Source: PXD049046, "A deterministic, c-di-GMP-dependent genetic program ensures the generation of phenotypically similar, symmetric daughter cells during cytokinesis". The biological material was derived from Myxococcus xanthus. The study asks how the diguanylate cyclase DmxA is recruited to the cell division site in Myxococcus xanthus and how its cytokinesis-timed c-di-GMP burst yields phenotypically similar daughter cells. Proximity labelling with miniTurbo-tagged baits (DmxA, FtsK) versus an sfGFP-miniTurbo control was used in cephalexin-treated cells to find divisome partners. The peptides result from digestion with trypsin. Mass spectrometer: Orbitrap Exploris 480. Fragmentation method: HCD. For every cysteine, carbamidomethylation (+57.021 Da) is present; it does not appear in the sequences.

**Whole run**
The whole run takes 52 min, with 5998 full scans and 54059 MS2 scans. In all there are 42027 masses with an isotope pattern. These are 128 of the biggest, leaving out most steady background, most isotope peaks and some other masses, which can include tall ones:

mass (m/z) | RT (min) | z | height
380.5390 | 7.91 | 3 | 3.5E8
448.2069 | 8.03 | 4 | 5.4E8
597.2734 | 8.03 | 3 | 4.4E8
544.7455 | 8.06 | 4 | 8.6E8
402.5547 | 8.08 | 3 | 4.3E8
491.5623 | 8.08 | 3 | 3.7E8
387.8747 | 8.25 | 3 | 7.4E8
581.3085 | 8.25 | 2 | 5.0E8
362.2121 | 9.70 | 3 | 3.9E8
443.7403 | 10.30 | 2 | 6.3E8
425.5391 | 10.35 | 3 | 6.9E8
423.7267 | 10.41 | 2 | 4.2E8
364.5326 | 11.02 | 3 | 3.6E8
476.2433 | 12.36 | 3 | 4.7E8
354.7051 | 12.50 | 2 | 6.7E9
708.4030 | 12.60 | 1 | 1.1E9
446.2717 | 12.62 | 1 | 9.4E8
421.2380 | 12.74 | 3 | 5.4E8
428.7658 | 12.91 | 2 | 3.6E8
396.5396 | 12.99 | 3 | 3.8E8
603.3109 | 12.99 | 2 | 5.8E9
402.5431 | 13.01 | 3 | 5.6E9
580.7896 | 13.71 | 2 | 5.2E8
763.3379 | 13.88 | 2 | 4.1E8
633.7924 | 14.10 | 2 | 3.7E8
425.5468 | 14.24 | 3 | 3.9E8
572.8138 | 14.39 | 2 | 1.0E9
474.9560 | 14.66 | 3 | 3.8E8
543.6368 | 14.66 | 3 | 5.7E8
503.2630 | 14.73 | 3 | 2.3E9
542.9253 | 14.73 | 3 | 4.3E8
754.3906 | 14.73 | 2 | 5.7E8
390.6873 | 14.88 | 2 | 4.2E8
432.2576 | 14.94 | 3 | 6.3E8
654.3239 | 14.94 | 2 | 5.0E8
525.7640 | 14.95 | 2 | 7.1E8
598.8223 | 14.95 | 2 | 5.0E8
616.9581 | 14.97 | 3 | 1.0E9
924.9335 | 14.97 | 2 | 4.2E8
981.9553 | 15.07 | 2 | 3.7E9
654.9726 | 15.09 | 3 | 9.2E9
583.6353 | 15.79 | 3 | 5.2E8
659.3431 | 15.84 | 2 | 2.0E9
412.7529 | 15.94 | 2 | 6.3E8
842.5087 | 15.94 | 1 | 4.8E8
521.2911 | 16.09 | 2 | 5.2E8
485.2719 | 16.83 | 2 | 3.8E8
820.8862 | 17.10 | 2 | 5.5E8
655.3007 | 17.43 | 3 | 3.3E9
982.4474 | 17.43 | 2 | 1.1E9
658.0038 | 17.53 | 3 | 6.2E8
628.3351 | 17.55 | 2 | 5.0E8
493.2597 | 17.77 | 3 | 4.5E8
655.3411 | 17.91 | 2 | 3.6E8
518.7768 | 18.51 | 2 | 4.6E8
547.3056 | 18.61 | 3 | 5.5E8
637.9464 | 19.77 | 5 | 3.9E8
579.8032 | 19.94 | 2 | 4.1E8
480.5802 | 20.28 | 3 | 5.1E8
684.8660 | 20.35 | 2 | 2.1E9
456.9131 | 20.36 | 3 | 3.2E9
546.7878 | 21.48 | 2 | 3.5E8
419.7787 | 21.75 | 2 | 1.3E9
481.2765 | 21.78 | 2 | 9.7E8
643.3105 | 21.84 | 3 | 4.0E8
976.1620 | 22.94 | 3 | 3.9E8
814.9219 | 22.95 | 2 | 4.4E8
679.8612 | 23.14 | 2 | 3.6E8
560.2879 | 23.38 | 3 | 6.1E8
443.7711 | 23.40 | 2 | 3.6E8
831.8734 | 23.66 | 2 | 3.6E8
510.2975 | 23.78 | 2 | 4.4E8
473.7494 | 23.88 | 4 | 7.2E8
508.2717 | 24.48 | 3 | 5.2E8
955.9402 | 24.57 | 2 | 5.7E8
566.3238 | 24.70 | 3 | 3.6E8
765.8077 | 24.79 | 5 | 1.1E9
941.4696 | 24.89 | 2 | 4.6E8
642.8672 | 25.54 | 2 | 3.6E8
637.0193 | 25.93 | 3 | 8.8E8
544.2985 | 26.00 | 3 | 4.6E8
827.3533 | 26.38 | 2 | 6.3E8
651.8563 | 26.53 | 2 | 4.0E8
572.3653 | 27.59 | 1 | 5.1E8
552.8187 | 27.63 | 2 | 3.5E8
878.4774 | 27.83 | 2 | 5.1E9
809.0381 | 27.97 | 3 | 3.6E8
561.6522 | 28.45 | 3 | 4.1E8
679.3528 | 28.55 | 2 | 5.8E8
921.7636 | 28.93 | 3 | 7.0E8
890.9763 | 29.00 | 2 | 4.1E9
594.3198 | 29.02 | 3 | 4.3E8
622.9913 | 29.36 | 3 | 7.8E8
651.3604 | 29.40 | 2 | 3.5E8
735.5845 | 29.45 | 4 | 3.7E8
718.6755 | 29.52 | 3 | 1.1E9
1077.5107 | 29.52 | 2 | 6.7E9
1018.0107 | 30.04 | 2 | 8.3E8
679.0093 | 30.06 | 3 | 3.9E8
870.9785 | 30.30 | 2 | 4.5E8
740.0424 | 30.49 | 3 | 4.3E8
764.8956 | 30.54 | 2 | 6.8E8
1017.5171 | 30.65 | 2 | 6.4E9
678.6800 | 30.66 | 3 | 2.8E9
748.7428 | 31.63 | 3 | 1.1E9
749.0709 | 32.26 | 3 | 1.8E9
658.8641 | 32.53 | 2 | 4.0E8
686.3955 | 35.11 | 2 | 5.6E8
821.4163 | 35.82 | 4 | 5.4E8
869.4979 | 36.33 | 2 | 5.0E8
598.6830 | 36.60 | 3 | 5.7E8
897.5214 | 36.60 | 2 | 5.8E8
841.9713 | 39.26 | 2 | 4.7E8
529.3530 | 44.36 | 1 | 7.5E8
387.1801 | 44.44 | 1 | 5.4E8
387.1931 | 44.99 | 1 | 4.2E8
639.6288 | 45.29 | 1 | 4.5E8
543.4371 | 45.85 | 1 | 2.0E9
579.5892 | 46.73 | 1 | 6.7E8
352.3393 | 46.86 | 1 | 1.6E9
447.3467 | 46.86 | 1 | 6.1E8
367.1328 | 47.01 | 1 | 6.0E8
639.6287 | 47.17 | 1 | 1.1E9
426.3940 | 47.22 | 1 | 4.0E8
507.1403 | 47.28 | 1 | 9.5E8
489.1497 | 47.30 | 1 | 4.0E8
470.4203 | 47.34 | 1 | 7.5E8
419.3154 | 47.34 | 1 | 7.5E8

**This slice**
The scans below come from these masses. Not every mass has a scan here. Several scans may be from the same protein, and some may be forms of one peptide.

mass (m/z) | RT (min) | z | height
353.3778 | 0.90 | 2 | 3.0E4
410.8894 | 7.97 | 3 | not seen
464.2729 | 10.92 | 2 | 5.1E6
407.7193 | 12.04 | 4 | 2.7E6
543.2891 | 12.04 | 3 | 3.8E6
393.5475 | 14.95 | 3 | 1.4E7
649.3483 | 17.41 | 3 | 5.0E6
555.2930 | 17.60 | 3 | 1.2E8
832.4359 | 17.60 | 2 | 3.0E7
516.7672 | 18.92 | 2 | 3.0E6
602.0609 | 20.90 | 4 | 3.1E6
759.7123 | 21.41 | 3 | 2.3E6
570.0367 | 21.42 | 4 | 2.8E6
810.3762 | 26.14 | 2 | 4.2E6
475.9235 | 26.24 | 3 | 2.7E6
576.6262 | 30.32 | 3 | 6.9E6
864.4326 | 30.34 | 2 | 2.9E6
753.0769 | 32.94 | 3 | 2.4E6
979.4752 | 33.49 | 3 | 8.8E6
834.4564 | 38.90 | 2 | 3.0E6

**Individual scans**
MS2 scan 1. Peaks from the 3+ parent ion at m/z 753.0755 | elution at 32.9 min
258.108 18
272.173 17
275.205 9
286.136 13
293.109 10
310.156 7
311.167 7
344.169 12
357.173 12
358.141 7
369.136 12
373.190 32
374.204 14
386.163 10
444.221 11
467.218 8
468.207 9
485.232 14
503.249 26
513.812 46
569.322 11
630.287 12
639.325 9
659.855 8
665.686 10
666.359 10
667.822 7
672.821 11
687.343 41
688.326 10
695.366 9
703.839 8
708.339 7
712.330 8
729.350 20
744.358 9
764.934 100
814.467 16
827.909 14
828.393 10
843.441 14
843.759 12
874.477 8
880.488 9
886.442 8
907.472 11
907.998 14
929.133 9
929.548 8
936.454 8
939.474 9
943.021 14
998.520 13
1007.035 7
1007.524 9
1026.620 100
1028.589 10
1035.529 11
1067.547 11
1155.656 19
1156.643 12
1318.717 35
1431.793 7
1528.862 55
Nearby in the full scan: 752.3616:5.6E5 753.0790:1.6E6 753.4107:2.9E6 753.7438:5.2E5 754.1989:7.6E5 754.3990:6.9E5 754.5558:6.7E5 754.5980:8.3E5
Ranking:
1. MLQAGEVPIYEPGLEELIKK [0.99]
Source protein: UDP-glucose 6-dehydrogenase (MXAN_1048, Q1DDG4)
Peak identities:
  764.934 y13++
  1026.620 y9
  1528.862 y13
  513.812 y9++
  1318.717 y11
  373.190 b3
  503.249 int. PIYE
  729.350 b7
  1155.656 y10
  258.108 int. AGE
  814.467 y14++
  943.021 y17++
  374.204 int. PIY
  286.136 int. GEV
  998.520 y18-NH3++
  357.173 int. AGEV
  630.287 b6
  444.221 b4
  569.322 y10-H2O++
  293.109 int. YE
  386.163 int. QAGE
  939.474 b9
  275.205 y2
  659.855 y11++
  712.330 b7-NH3
  929.548 y8
  1007.035 y18++
  1431.793 y12

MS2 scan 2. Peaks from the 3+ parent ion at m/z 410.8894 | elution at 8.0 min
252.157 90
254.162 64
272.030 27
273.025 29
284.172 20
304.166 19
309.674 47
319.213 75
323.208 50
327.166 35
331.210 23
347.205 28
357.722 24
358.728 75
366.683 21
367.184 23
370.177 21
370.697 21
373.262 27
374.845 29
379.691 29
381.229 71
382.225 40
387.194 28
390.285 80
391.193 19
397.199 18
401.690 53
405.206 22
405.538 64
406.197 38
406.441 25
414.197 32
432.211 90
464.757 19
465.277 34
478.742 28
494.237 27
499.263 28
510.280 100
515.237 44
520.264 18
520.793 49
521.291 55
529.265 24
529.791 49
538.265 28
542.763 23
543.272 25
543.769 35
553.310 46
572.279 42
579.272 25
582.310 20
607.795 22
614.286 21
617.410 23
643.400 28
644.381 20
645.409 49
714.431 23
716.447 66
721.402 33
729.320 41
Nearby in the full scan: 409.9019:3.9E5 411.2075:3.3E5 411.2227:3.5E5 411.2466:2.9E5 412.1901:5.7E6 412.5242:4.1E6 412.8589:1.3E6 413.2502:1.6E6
Ranking: no peptide assigned

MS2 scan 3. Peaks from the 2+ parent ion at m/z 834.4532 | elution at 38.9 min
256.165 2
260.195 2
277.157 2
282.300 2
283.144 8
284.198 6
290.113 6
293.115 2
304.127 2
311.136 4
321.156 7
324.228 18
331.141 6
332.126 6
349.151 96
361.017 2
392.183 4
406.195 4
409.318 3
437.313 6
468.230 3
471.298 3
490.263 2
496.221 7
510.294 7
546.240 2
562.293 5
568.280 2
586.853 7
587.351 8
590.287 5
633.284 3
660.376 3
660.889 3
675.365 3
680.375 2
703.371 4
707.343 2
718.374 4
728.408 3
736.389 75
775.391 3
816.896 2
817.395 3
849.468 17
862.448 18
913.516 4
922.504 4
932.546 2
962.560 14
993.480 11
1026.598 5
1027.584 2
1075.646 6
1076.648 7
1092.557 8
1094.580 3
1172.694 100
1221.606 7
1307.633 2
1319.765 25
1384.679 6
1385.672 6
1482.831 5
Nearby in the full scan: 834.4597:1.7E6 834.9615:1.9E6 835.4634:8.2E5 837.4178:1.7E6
Ranking:
1. NAYFPLLIPESYLK [0.99]
Source protein: Proline--tRNA ligase (proS, Q1CXV1)
Peak identities:
  1172.694 y10
  349.151 b3
  736.389 y6
  1319.765 y11
  324.228 int. PLL
  849.468 y7
  962.560 y8
  587.351 y10++ isotope
  321.156 a3
  1076.648 y9 isotope
  510.294 y4
  496.221 b4
  586.853 y10++
  1075.646 y9
  331.141 b3-H2O
  437.313 int. PLLI
  332.126 b3-NH3
  590.287 int. PESYL
  1482.831 y12
  718.374 y6-H2O
  471.298 int. FPLL
  277.157 int. YL
  260.195 y2
Apparently also in the isolation window: VAIYEVMPFWDGLK [z=2] - b3 284.198, y7 862.448, y9 1092.557, y10 1221.606

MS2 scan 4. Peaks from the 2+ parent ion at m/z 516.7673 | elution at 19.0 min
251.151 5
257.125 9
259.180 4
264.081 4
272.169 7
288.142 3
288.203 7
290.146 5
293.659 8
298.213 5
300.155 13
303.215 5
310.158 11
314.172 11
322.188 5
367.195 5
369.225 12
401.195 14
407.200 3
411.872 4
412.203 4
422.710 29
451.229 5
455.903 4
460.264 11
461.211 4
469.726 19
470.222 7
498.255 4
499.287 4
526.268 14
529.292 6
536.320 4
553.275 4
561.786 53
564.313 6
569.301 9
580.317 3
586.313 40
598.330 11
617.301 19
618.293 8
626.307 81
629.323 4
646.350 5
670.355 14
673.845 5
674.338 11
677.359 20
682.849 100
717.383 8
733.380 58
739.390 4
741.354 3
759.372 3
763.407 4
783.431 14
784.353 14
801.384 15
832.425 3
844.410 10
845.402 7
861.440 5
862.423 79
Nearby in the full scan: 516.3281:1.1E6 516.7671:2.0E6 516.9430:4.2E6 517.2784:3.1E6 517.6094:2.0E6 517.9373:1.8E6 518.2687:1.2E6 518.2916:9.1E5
Ranking:
1. AVEFGK[+226.0776]R [0.55]
2. another sequence or form [0.45]
Source protein: RNA polymerase subunit sigma-70 (BHS09_07465, A0AAE6KR79), if the peptide is right
Peak identities:
  862.423 y5
  733.380 y4
  586.313 y3
  422.710 y5-H2O++
  300.155 b3
  844.410 y5-H2O
  845.402 y5-NH3
  529.292 y2
  367.195 y4++

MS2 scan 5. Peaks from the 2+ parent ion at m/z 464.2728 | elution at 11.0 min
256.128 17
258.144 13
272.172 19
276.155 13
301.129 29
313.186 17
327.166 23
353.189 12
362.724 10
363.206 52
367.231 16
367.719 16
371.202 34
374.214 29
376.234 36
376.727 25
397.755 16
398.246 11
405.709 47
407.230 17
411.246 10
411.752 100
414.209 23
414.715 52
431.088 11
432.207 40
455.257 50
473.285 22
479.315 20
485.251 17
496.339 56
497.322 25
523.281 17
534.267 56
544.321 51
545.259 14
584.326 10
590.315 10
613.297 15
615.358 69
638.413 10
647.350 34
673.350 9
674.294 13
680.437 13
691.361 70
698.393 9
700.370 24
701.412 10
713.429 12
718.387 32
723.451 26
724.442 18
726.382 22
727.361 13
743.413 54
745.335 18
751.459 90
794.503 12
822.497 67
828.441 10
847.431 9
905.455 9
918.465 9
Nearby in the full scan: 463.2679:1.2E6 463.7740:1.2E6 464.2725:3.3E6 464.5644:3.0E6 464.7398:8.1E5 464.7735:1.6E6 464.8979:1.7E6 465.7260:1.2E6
Ranking:
1. ALQAAVAQR [0.99]
Source protein: DUF6484 domain-containing protein (HNV28_22240, A0A7Y4MSX1)
Peak identities:
  615.358 y6
  743.413 y7
  544.321 y5
  455.257 b5
  374.214 y3
  726.382 y7-NH3
  473.285 y4
  313.186 b3

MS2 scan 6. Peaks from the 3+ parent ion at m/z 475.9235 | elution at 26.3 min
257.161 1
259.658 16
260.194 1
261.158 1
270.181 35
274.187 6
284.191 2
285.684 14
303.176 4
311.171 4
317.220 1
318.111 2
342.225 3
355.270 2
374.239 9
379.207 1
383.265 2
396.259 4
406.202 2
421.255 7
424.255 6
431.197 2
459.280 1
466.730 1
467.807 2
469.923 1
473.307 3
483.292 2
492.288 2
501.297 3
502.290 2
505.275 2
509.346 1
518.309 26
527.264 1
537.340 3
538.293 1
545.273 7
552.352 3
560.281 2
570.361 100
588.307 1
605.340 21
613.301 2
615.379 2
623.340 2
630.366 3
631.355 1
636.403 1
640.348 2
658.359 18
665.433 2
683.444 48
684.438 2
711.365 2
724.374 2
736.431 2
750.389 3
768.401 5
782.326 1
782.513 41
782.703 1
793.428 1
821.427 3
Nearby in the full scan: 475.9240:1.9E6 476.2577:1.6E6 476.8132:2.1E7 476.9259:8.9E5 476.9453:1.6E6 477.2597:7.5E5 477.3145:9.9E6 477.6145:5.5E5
Ranking:
1. KVMADLYSPFVR [0.99]
Source protein: UDP-glucose 6-dehydrogenase (MXAN_1048, Q1DDG4)
Peak identities:
  518.309 y4
  605.340 y5
  658.359 b6
  259.658 y4++
  421.255 y3
  545.273 b5
  274.187 y2
  768.401 y6
  303.176 y5++
  821.427 b7
  750.389 y6-H2O
  630.366 a6
  431.197 int. MADL
  318.111 int. MAD
  640.348 b6-H2O
  257.161 y2-NH3
  793.428 a7
  527.264 b5-H2O
  469.923 p-H2O+++
Apparently also in the isolation window: GLVLPVGGIK [z=2] - y2 260.194, b3 270.181, y3 317.220, y4 374.239, b4 383.265, y5 473.307, y6 570.361, y7 683.444, y8 782.513

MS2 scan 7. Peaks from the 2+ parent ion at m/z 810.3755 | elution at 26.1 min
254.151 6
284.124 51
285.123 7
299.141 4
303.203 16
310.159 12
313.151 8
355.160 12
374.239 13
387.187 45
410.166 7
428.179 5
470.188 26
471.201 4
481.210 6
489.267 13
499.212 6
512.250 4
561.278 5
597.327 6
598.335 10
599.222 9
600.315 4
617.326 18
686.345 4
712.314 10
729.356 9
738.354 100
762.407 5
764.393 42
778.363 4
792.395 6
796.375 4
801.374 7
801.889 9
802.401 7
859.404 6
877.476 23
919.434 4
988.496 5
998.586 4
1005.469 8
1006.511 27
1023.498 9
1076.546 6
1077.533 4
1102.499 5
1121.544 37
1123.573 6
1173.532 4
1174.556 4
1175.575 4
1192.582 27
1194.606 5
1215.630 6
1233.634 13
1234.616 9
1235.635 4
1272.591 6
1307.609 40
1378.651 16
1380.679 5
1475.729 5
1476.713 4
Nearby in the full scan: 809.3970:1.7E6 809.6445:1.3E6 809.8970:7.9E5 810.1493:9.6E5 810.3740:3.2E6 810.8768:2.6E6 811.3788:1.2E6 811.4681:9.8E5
Ranking:
1. GSPADADELFQDAVGK [0.90]
Source protein: RNA polymerase subunit sigma-70 (BHS09_07465, A0AAE6KR79)
Peak identities:
  738.354 y14++
  284.124 int. PAD
  764.393 y7
  1307.609 y12
  1121.544 y10
  1192.582 y11
  1006.511 y9
  470.188 int. PADAD
  877.476 y8
  617.326 y6
  1378.651 y13
  303.203 y3
  374.239 y4
  489.267 y5
  355.160 int. PADA
  729.356 y14-H2O++
  313.151 b4
  801.374 p-H2O++
  410.166 b5-H2O
  499.212 b6
  481.210 b6-H2O
  561.278 y10++
  428.179 b5

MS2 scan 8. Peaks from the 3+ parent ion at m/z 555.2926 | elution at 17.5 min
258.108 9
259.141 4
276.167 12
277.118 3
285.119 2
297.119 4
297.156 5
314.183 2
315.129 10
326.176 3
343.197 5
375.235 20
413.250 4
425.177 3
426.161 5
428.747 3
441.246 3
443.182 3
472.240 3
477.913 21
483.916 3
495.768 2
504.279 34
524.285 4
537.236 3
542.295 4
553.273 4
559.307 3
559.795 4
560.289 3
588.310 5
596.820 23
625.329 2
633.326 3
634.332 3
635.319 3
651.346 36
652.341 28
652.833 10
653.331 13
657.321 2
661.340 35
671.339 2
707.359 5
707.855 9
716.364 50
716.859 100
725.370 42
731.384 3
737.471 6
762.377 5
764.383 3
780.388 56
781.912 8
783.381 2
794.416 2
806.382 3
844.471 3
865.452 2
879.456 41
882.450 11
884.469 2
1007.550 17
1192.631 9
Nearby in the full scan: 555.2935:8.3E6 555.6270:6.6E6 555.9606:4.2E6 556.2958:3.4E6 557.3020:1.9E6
Ranking:
1. TLQEGQKVEFEVTR [0.99]
Source protein: Cold-shock protein (cspD, Q9ZFK6)
Peak identities:
  716.859 y12-NH3++
  780.388 y6
  716.364 y12-H2O++
  725.370 y12++
  879.456 y7
  651.346 y5
  661.340 y11++
  504.279 y4
  652.341 y11-H2O++
  596.820 y10++
  375.235 y3
  1007.550 y8
  653.331 y11-NH3++ isotope
  276.167 y2
  315.129 int. QEG
  652.833 y11-NH3++
  1192.631 y10
  258.108 int. QE
  781.912 y13++
  762.377 y6-H2O
  343.197 b3
  588.310 y10-NH3++
  297.119 int. QEG-H2O
  559.795 y9-NH3++
  259.141 y2-NH3
  413.250 int. GQKV
  472.240 b4
  559.307 y9-H2O++
  277.118 int. EF
  483.916 y12+++
  326.176 y5++
  314.183 int. GQK
  657.321 b6
  495.768 y8-NH3++

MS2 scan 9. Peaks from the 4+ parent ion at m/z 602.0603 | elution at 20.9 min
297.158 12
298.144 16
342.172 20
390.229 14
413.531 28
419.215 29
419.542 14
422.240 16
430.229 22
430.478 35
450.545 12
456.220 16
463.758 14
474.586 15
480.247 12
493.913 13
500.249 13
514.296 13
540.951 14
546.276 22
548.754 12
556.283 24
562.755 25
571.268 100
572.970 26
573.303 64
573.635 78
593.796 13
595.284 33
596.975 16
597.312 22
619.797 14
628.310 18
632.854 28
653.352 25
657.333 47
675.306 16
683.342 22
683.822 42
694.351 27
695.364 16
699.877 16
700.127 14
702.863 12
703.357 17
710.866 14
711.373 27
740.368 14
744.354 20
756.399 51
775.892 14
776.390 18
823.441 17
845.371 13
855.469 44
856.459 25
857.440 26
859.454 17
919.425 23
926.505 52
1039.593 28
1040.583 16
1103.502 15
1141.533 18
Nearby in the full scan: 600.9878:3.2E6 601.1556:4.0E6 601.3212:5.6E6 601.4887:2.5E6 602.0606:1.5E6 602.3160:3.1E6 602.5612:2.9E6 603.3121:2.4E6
Ranking:
1. KEAEHVEGFNPQLAVVTHAGGSK [0.90]
Source protein: Proline--tRNA ligase (proS, Q1CXV1)
Peak identities:
  571.268 b10++
  926.505 y10
  756.399 y8
  657.333 y7
  855.469 y9
  683.822 b12++
  595.284 b5
  1039.593 y11
  413.531 b11+++
  632.854 y13++
  694.351 b6
  562.755 b10-NH3++
  556.283 y6
  776.390 b14++ isotope
  1141.533 b10
  456.220 b12+++
  675.306 b12-NH3++
  298.144 b5++
  422.240 y13+++
  740.368 b13++
  619.797 b11++
  775.892 b14++
  463.758 y10++
  493.913 b13+++
Apparently also in the isolation window: VDMLDDPELR [z=2] - y4 514.296, y6 744.354, y7 857.440, y9 1103.502

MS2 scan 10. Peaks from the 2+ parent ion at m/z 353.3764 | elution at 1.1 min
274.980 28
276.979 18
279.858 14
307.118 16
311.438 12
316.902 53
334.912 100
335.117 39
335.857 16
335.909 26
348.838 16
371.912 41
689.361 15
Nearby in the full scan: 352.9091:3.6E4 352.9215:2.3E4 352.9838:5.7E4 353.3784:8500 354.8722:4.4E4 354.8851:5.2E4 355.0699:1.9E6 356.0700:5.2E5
Ranking: unassigned

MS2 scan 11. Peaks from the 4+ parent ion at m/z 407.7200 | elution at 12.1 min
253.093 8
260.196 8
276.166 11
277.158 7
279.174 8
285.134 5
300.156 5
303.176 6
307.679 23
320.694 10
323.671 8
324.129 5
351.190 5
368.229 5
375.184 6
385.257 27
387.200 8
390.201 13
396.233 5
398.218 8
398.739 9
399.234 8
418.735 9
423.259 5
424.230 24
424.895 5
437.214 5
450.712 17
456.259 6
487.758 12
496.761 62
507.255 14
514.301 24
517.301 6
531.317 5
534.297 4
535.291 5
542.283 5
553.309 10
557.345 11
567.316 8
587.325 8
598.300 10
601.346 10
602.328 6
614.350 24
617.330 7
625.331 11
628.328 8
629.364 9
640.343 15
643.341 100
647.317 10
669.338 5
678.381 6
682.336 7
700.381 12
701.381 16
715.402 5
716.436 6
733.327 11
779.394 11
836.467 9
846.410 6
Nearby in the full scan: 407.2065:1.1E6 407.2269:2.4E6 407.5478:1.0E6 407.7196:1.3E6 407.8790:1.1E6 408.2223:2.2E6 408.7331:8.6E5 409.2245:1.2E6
Ranking:
1. GAQVIAHDPVSPHTAK [0.90]
Source protein: UDP-glucose 6-dehydrogenase (MXAN_1048, Q1DDG4)
Peak identities:
  640.343 y6
  553.309 y5
  836.467 y8
  418.735 y8++
  387.200 y11+++
  628.328 y12-NH3++
  277.158 y5++
  456.259 y4
  424.895 y12+++
Apparently also in the isolation window: EVGRPDGSYIK [z=3] - y2 260.196, y3 423.259, y5 567.316, y6 682.336, y7 779.394

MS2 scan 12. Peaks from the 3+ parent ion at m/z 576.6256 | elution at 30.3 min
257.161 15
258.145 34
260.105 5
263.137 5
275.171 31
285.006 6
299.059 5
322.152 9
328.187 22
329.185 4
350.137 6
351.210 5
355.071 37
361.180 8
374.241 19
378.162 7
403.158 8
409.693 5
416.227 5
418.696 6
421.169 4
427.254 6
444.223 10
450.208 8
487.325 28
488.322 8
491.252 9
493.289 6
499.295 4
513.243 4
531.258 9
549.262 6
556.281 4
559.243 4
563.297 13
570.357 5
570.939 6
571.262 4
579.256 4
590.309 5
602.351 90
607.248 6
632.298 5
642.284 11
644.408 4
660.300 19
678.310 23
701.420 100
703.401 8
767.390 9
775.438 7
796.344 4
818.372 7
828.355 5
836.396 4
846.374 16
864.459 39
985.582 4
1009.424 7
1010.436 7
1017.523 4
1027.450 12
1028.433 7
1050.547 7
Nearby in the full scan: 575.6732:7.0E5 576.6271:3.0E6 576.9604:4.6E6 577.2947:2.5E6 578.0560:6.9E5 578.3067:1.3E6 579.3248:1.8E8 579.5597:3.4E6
Ranking:
1. EKGFSEWYVDLVQK [0.99]
Source protein: Proline--tRNA ligase (proS, Q1CXV1)
Peak identities:
  701.420 y6
  602.351 y5
  258.145 b2
  275.171 y2
  487.325 y4
  678.310 b6
  328.187 int. VDL
  660.300 b6-H2O
  374.241 y3
  846.374 b7-H2O
  257.161 y2-H2O
  1027.450 b8
  444.223 b4-H2O
  491.252 int. YVDL
  531.258 b5-H2O
  403.158 int. SEW
  1050.547 y8
  1010.436 b8-NH3
  427.254 int. VDLV
  549.262 b5
  263.137 int. YV
  590.309 y9++
  351.210 y6++
  421.169 int. GFSE

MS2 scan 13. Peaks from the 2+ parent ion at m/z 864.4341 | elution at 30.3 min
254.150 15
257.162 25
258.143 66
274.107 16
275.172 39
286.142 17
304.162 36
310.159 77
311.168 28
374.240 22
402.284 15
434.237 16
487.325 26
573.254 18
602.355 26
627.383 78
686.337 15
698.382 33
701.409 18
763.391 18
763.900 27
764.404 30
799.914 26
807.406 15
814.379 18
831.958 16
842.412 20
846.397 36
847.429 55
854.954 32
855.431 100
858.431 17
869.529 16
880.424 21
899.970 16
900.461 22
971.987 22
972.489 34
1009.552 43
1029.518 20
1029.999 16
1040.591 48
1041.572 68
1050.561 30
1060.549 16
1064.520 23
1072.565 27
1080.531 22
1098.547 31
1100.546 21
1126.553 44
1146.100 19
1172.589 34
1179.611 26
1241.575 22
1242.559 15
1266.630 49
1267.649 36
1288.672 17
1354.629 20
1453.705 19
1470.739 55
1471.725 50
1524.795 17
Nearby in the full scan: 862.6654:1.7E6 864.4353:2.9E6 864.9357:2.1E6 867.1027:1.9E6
The same neutral mass as scan 12, at another charge and at about the same time. Shared peaks include scan 12's b2, y2, y3, y4, y5, y6 and y8.
Ranking:
1. EKGFSEWYVDLVQK [0.99]
Source protein: Proline--tRNA ligase (proS, Q1CXV1)
Peak identities:
  855.431 p-H2O++
  258.143 b2
  1470.739 y12
  1266.630 y10
  275.172 y2
  1050.561 y8
  1179.611 y9
  487.325 y4
  799.914 y13++
  602.355 y5
  257.162 y2-H2O
  374.240 y3
  1354.629 b11
  1453.705 b12
  701.409 y6

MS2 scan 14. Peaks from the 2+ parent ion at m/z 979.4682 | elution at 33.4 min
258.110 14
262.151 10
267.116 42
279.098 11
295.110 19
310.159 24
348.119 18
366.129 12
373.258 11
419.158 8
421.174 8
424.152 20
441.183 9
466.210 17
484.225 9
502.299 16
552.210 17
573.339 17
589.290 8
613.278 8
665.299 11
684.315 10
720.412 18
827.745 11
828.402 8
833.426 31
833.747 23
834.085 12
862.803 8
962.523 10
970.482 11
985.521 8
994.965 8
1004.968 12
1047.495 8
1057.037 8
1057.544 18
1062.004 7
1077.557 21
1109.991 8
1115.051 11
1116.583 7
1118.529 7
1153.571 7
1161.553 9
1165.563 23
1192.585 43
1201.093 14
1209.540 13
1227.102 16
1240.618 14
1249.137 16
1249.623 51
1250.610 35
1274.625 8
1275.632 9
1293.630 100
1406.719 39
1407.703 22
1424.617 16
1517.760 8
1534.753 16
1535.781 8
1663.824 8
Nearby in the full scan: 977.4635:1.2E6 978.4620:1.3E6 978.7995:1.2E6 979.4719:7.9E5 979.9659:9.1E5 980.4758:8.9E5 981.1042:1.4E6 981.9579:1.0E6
Ranking:
1. MYEQLTDDELFAEVVR [0.99]
Source protein: RNA polymerase subunit sigma-70 (BHS09_07465, A0AAE6KR79)
Peak identities:
  1293.630 y11
  1192.585 y10
  267.116 a2
  1406.719 y12
  1077.557 y9
  424.152 b3
  295.110 b2
  720.412 y6
  573.339 y5
  552.210 b4
  1534.753 y13
  502.299 y4
  258.110 int. EQ
  373.258 y3
  665.299 b5
  962.523 y8
  1275.632 y11-H2O
  1663.824 y14
  1517.760 y13-NH3
  421.174 int. YEQ

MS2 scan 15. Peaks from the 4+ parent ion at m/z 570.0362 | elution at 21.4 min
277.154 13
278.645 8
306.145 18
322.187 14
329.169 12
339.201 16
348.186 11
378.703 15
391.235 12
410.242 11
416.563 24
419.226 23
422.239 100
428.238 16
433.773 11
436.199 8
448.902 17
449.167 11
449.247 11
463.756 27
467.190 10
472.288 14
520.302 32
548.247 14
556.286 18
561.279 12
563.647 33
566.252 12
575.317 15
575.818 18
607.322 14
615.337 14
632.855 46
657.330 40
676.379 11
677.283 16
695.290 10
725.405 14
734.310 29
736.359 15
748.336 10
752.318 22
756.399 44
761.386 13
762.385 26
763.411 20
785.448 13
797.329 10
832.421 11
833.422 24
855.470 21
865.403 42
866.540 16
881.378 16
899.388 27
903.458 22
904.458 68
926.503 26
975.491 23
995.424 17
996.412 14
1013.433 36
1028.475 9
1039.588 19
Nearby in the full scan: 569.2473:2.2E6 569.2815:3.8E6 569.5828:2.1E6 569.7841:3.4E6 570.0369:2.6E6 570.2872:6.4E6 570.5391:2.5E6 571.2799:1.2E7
Against scan 9, the neutral mass is about 128.10 Da lighter. The peaks in common include scan 9's y7, y8, y9, y10, y10++, y11, y13++ and y13+++. Shifted by that mass: that scan's b5 to 467.190 (b4 here), b6 to 566.252 (b5 here), b10 to 1013.433 (b9 here).
Ranking:
1. EAEHVEGFNPQLAVVTHAGGSK [0.99]
Source protein: Proline--tRNA ligase (proS, Q1CXV1)
Peak identities:
  422.239 y13+++
  632.855 y13++
  756.399 y8
  657.330 y7
  1013.433 b9
  520.302 y11++
  734.310 b7-H2O
  463.756 y10++
  899.388 b8
  926.503 y10
  419.226 y5
  752.318 b7
  855.470 y9
  763.411 y15++
  1039.588 y11
  556.286 y6
  575.818 y12-NH3++
  995.424 b9-H2O
  677.283 b6-H2O
  339.201 int. PQL
  428.238 y9++
  881.378 b8-H2O
  575.317 y12-H2O++
  378.703 y8++
  548.247 b5-H2O
  996.412 b9-NH3
  566.252 b5
  329.169 y7++
  348.186 y4
  410.242 int. PQLA
  467.190 b4
  695.290 b6
  278.645 y6++
Apparently also in the isolation window: YAAAWDEIAK [z=2] - b3 306.145, y6 761.386, y7 832.421, y8 903.458

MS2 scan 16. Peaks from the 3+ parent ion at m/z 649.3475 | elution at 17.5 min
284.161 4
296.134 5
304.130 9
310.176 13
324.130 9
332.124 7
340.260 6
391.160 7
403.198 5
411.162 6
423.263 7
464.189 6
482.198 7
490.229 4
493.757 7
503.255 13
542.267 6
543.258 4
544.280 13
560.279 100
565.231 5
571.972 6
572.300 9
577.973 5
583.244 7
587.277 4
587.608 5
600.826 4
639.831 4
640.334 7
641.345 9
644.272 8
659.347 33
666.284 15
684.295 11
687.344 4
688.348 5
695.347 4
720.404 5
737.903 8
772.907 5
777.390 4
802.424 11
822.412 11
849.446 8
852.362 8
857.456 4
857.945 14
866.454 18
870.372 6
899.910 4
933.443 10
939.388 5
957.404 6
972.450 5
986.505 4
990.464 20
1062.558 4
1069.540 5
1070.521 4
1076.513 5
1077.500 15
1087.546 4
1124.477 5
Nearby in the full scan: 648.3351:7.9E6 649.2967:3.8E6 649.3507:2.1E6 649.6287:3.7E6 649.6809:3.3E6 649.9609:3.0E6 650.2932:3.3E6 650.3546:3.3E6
Relative to scan 8, the neutral mass is about 282.16 Da heavier. Shifted by that mass, divided by the ion's charge: scan 8's y6 to 1062.558 (y9 here), y10++ to 737.903 (y13++ here), y11++ to 802.424 (y14++ here), y12++ to 866.454 (y15++ here), y12+++ to 577.973 (y15+++ here).
Ranking:
1. TLQEGQKVEFEVTRGPK [0.70]
2. another sequence or form [0.30]
Source protein: Cold-shock protein (cspD, Q9ZFK6), if the peptide is right
Peak identities:
  866.454 y15++
  857.945 y15-NH3++
  802.424 y14++
  572.300 y10-H2O++
  737.903 y13++
  577.973 y15+++
  857.456 y15-H2O++
  284.161 y3-NH3
  1062.558 y9

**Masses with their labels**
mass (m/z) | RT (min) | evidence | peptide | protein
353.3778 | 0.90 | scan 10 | unknown | -
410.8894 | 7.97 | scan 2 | unknown | -
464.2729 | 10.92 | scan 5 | ALQAAVAQR | DUF6484 domain-containing protein (A0A7Y4MSX1)
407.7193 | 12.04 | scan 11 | GAQVIAHDPVSPHTAK | UDP-glucose 6-dehydrogenase (Q1DDG4)
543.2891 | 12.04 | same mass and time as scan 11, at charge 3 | GAQVIAHDPVSPHTAK | UDP-glucose 6-dehydrogenase (Q1DDG4)
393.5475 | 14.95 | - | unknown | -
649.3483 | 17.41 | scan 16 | TLQEGQKVEFEVTRGPK (uncertain) | cspD, if the peptide is right
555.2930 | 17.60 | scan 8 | TLQEGQKVEFEVTR | cspD
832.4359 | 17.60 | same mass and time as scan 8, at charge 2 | TLQEGQKVEFEVTR | cspD
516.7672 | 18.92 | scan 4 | AVEFGK[+226.0776]R (uncertain) | RNA polymerase subunit sigma-70 (A0AAE6KR79), if the peptide is right
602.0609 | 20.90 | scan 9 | KEAEHVEGFNPQLAVVTHAGGSK | proS
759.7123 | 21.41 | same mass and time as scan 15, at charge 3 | EAEHVEGFNPQLAVVTHAGGSK | proS
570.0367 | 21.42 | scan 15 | EAEHVEGFNPQLAVVTHAGGSK | proS
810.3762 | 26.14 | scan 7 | GSPADADELFQDAVGK | RNA polymerase subunit sigma-70 (A0AAE6KR79)
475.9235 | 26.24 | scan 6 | KVMADLYSPFVR | UDP-glucose 6-dehydrogenase (Q1DDG4)
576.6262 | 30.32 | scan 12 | EKGFSEWYVDLVQK | proS
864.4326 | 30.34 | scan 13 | EKGFSEWYVDLVQK | proS
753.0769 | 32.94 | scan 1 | MLQAGEVPIYEPGLEELIKK | UDP-glucose 6-dehydrogenase (Q1DDG4)
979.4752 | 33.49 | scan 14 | MYEQLTDDELFAEVVR | RNA polymerase subunit sigma-70 (A0AAE6KR79)
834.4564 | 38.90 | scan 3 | NAYFPLLIPESYLK | proS

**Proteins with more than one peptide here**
- Scans 1, 6 and 11: 3 peptides of UDP-glucose 6-dehydrogenase (MXAN_1048, Q1DDG4). These scans cover residues 38-57, 177-188 and 343-358 of its 432 residues.
- Scans 3, 9, 12, 13 and 15: 4 peptides of Proline--tRNA ligase (proS, Q1CXV1). These scans cover residues 15-28 and 69-105 of its 483 residues.
- Scans 7 and 14: 2 peptides of RNA polymerase subunit sigma-70 (BHS09_07465, A0AAE6KR79). These scans cover residues 1-16 and 53-68 of its 222 residues. Scan 4 may belong here too.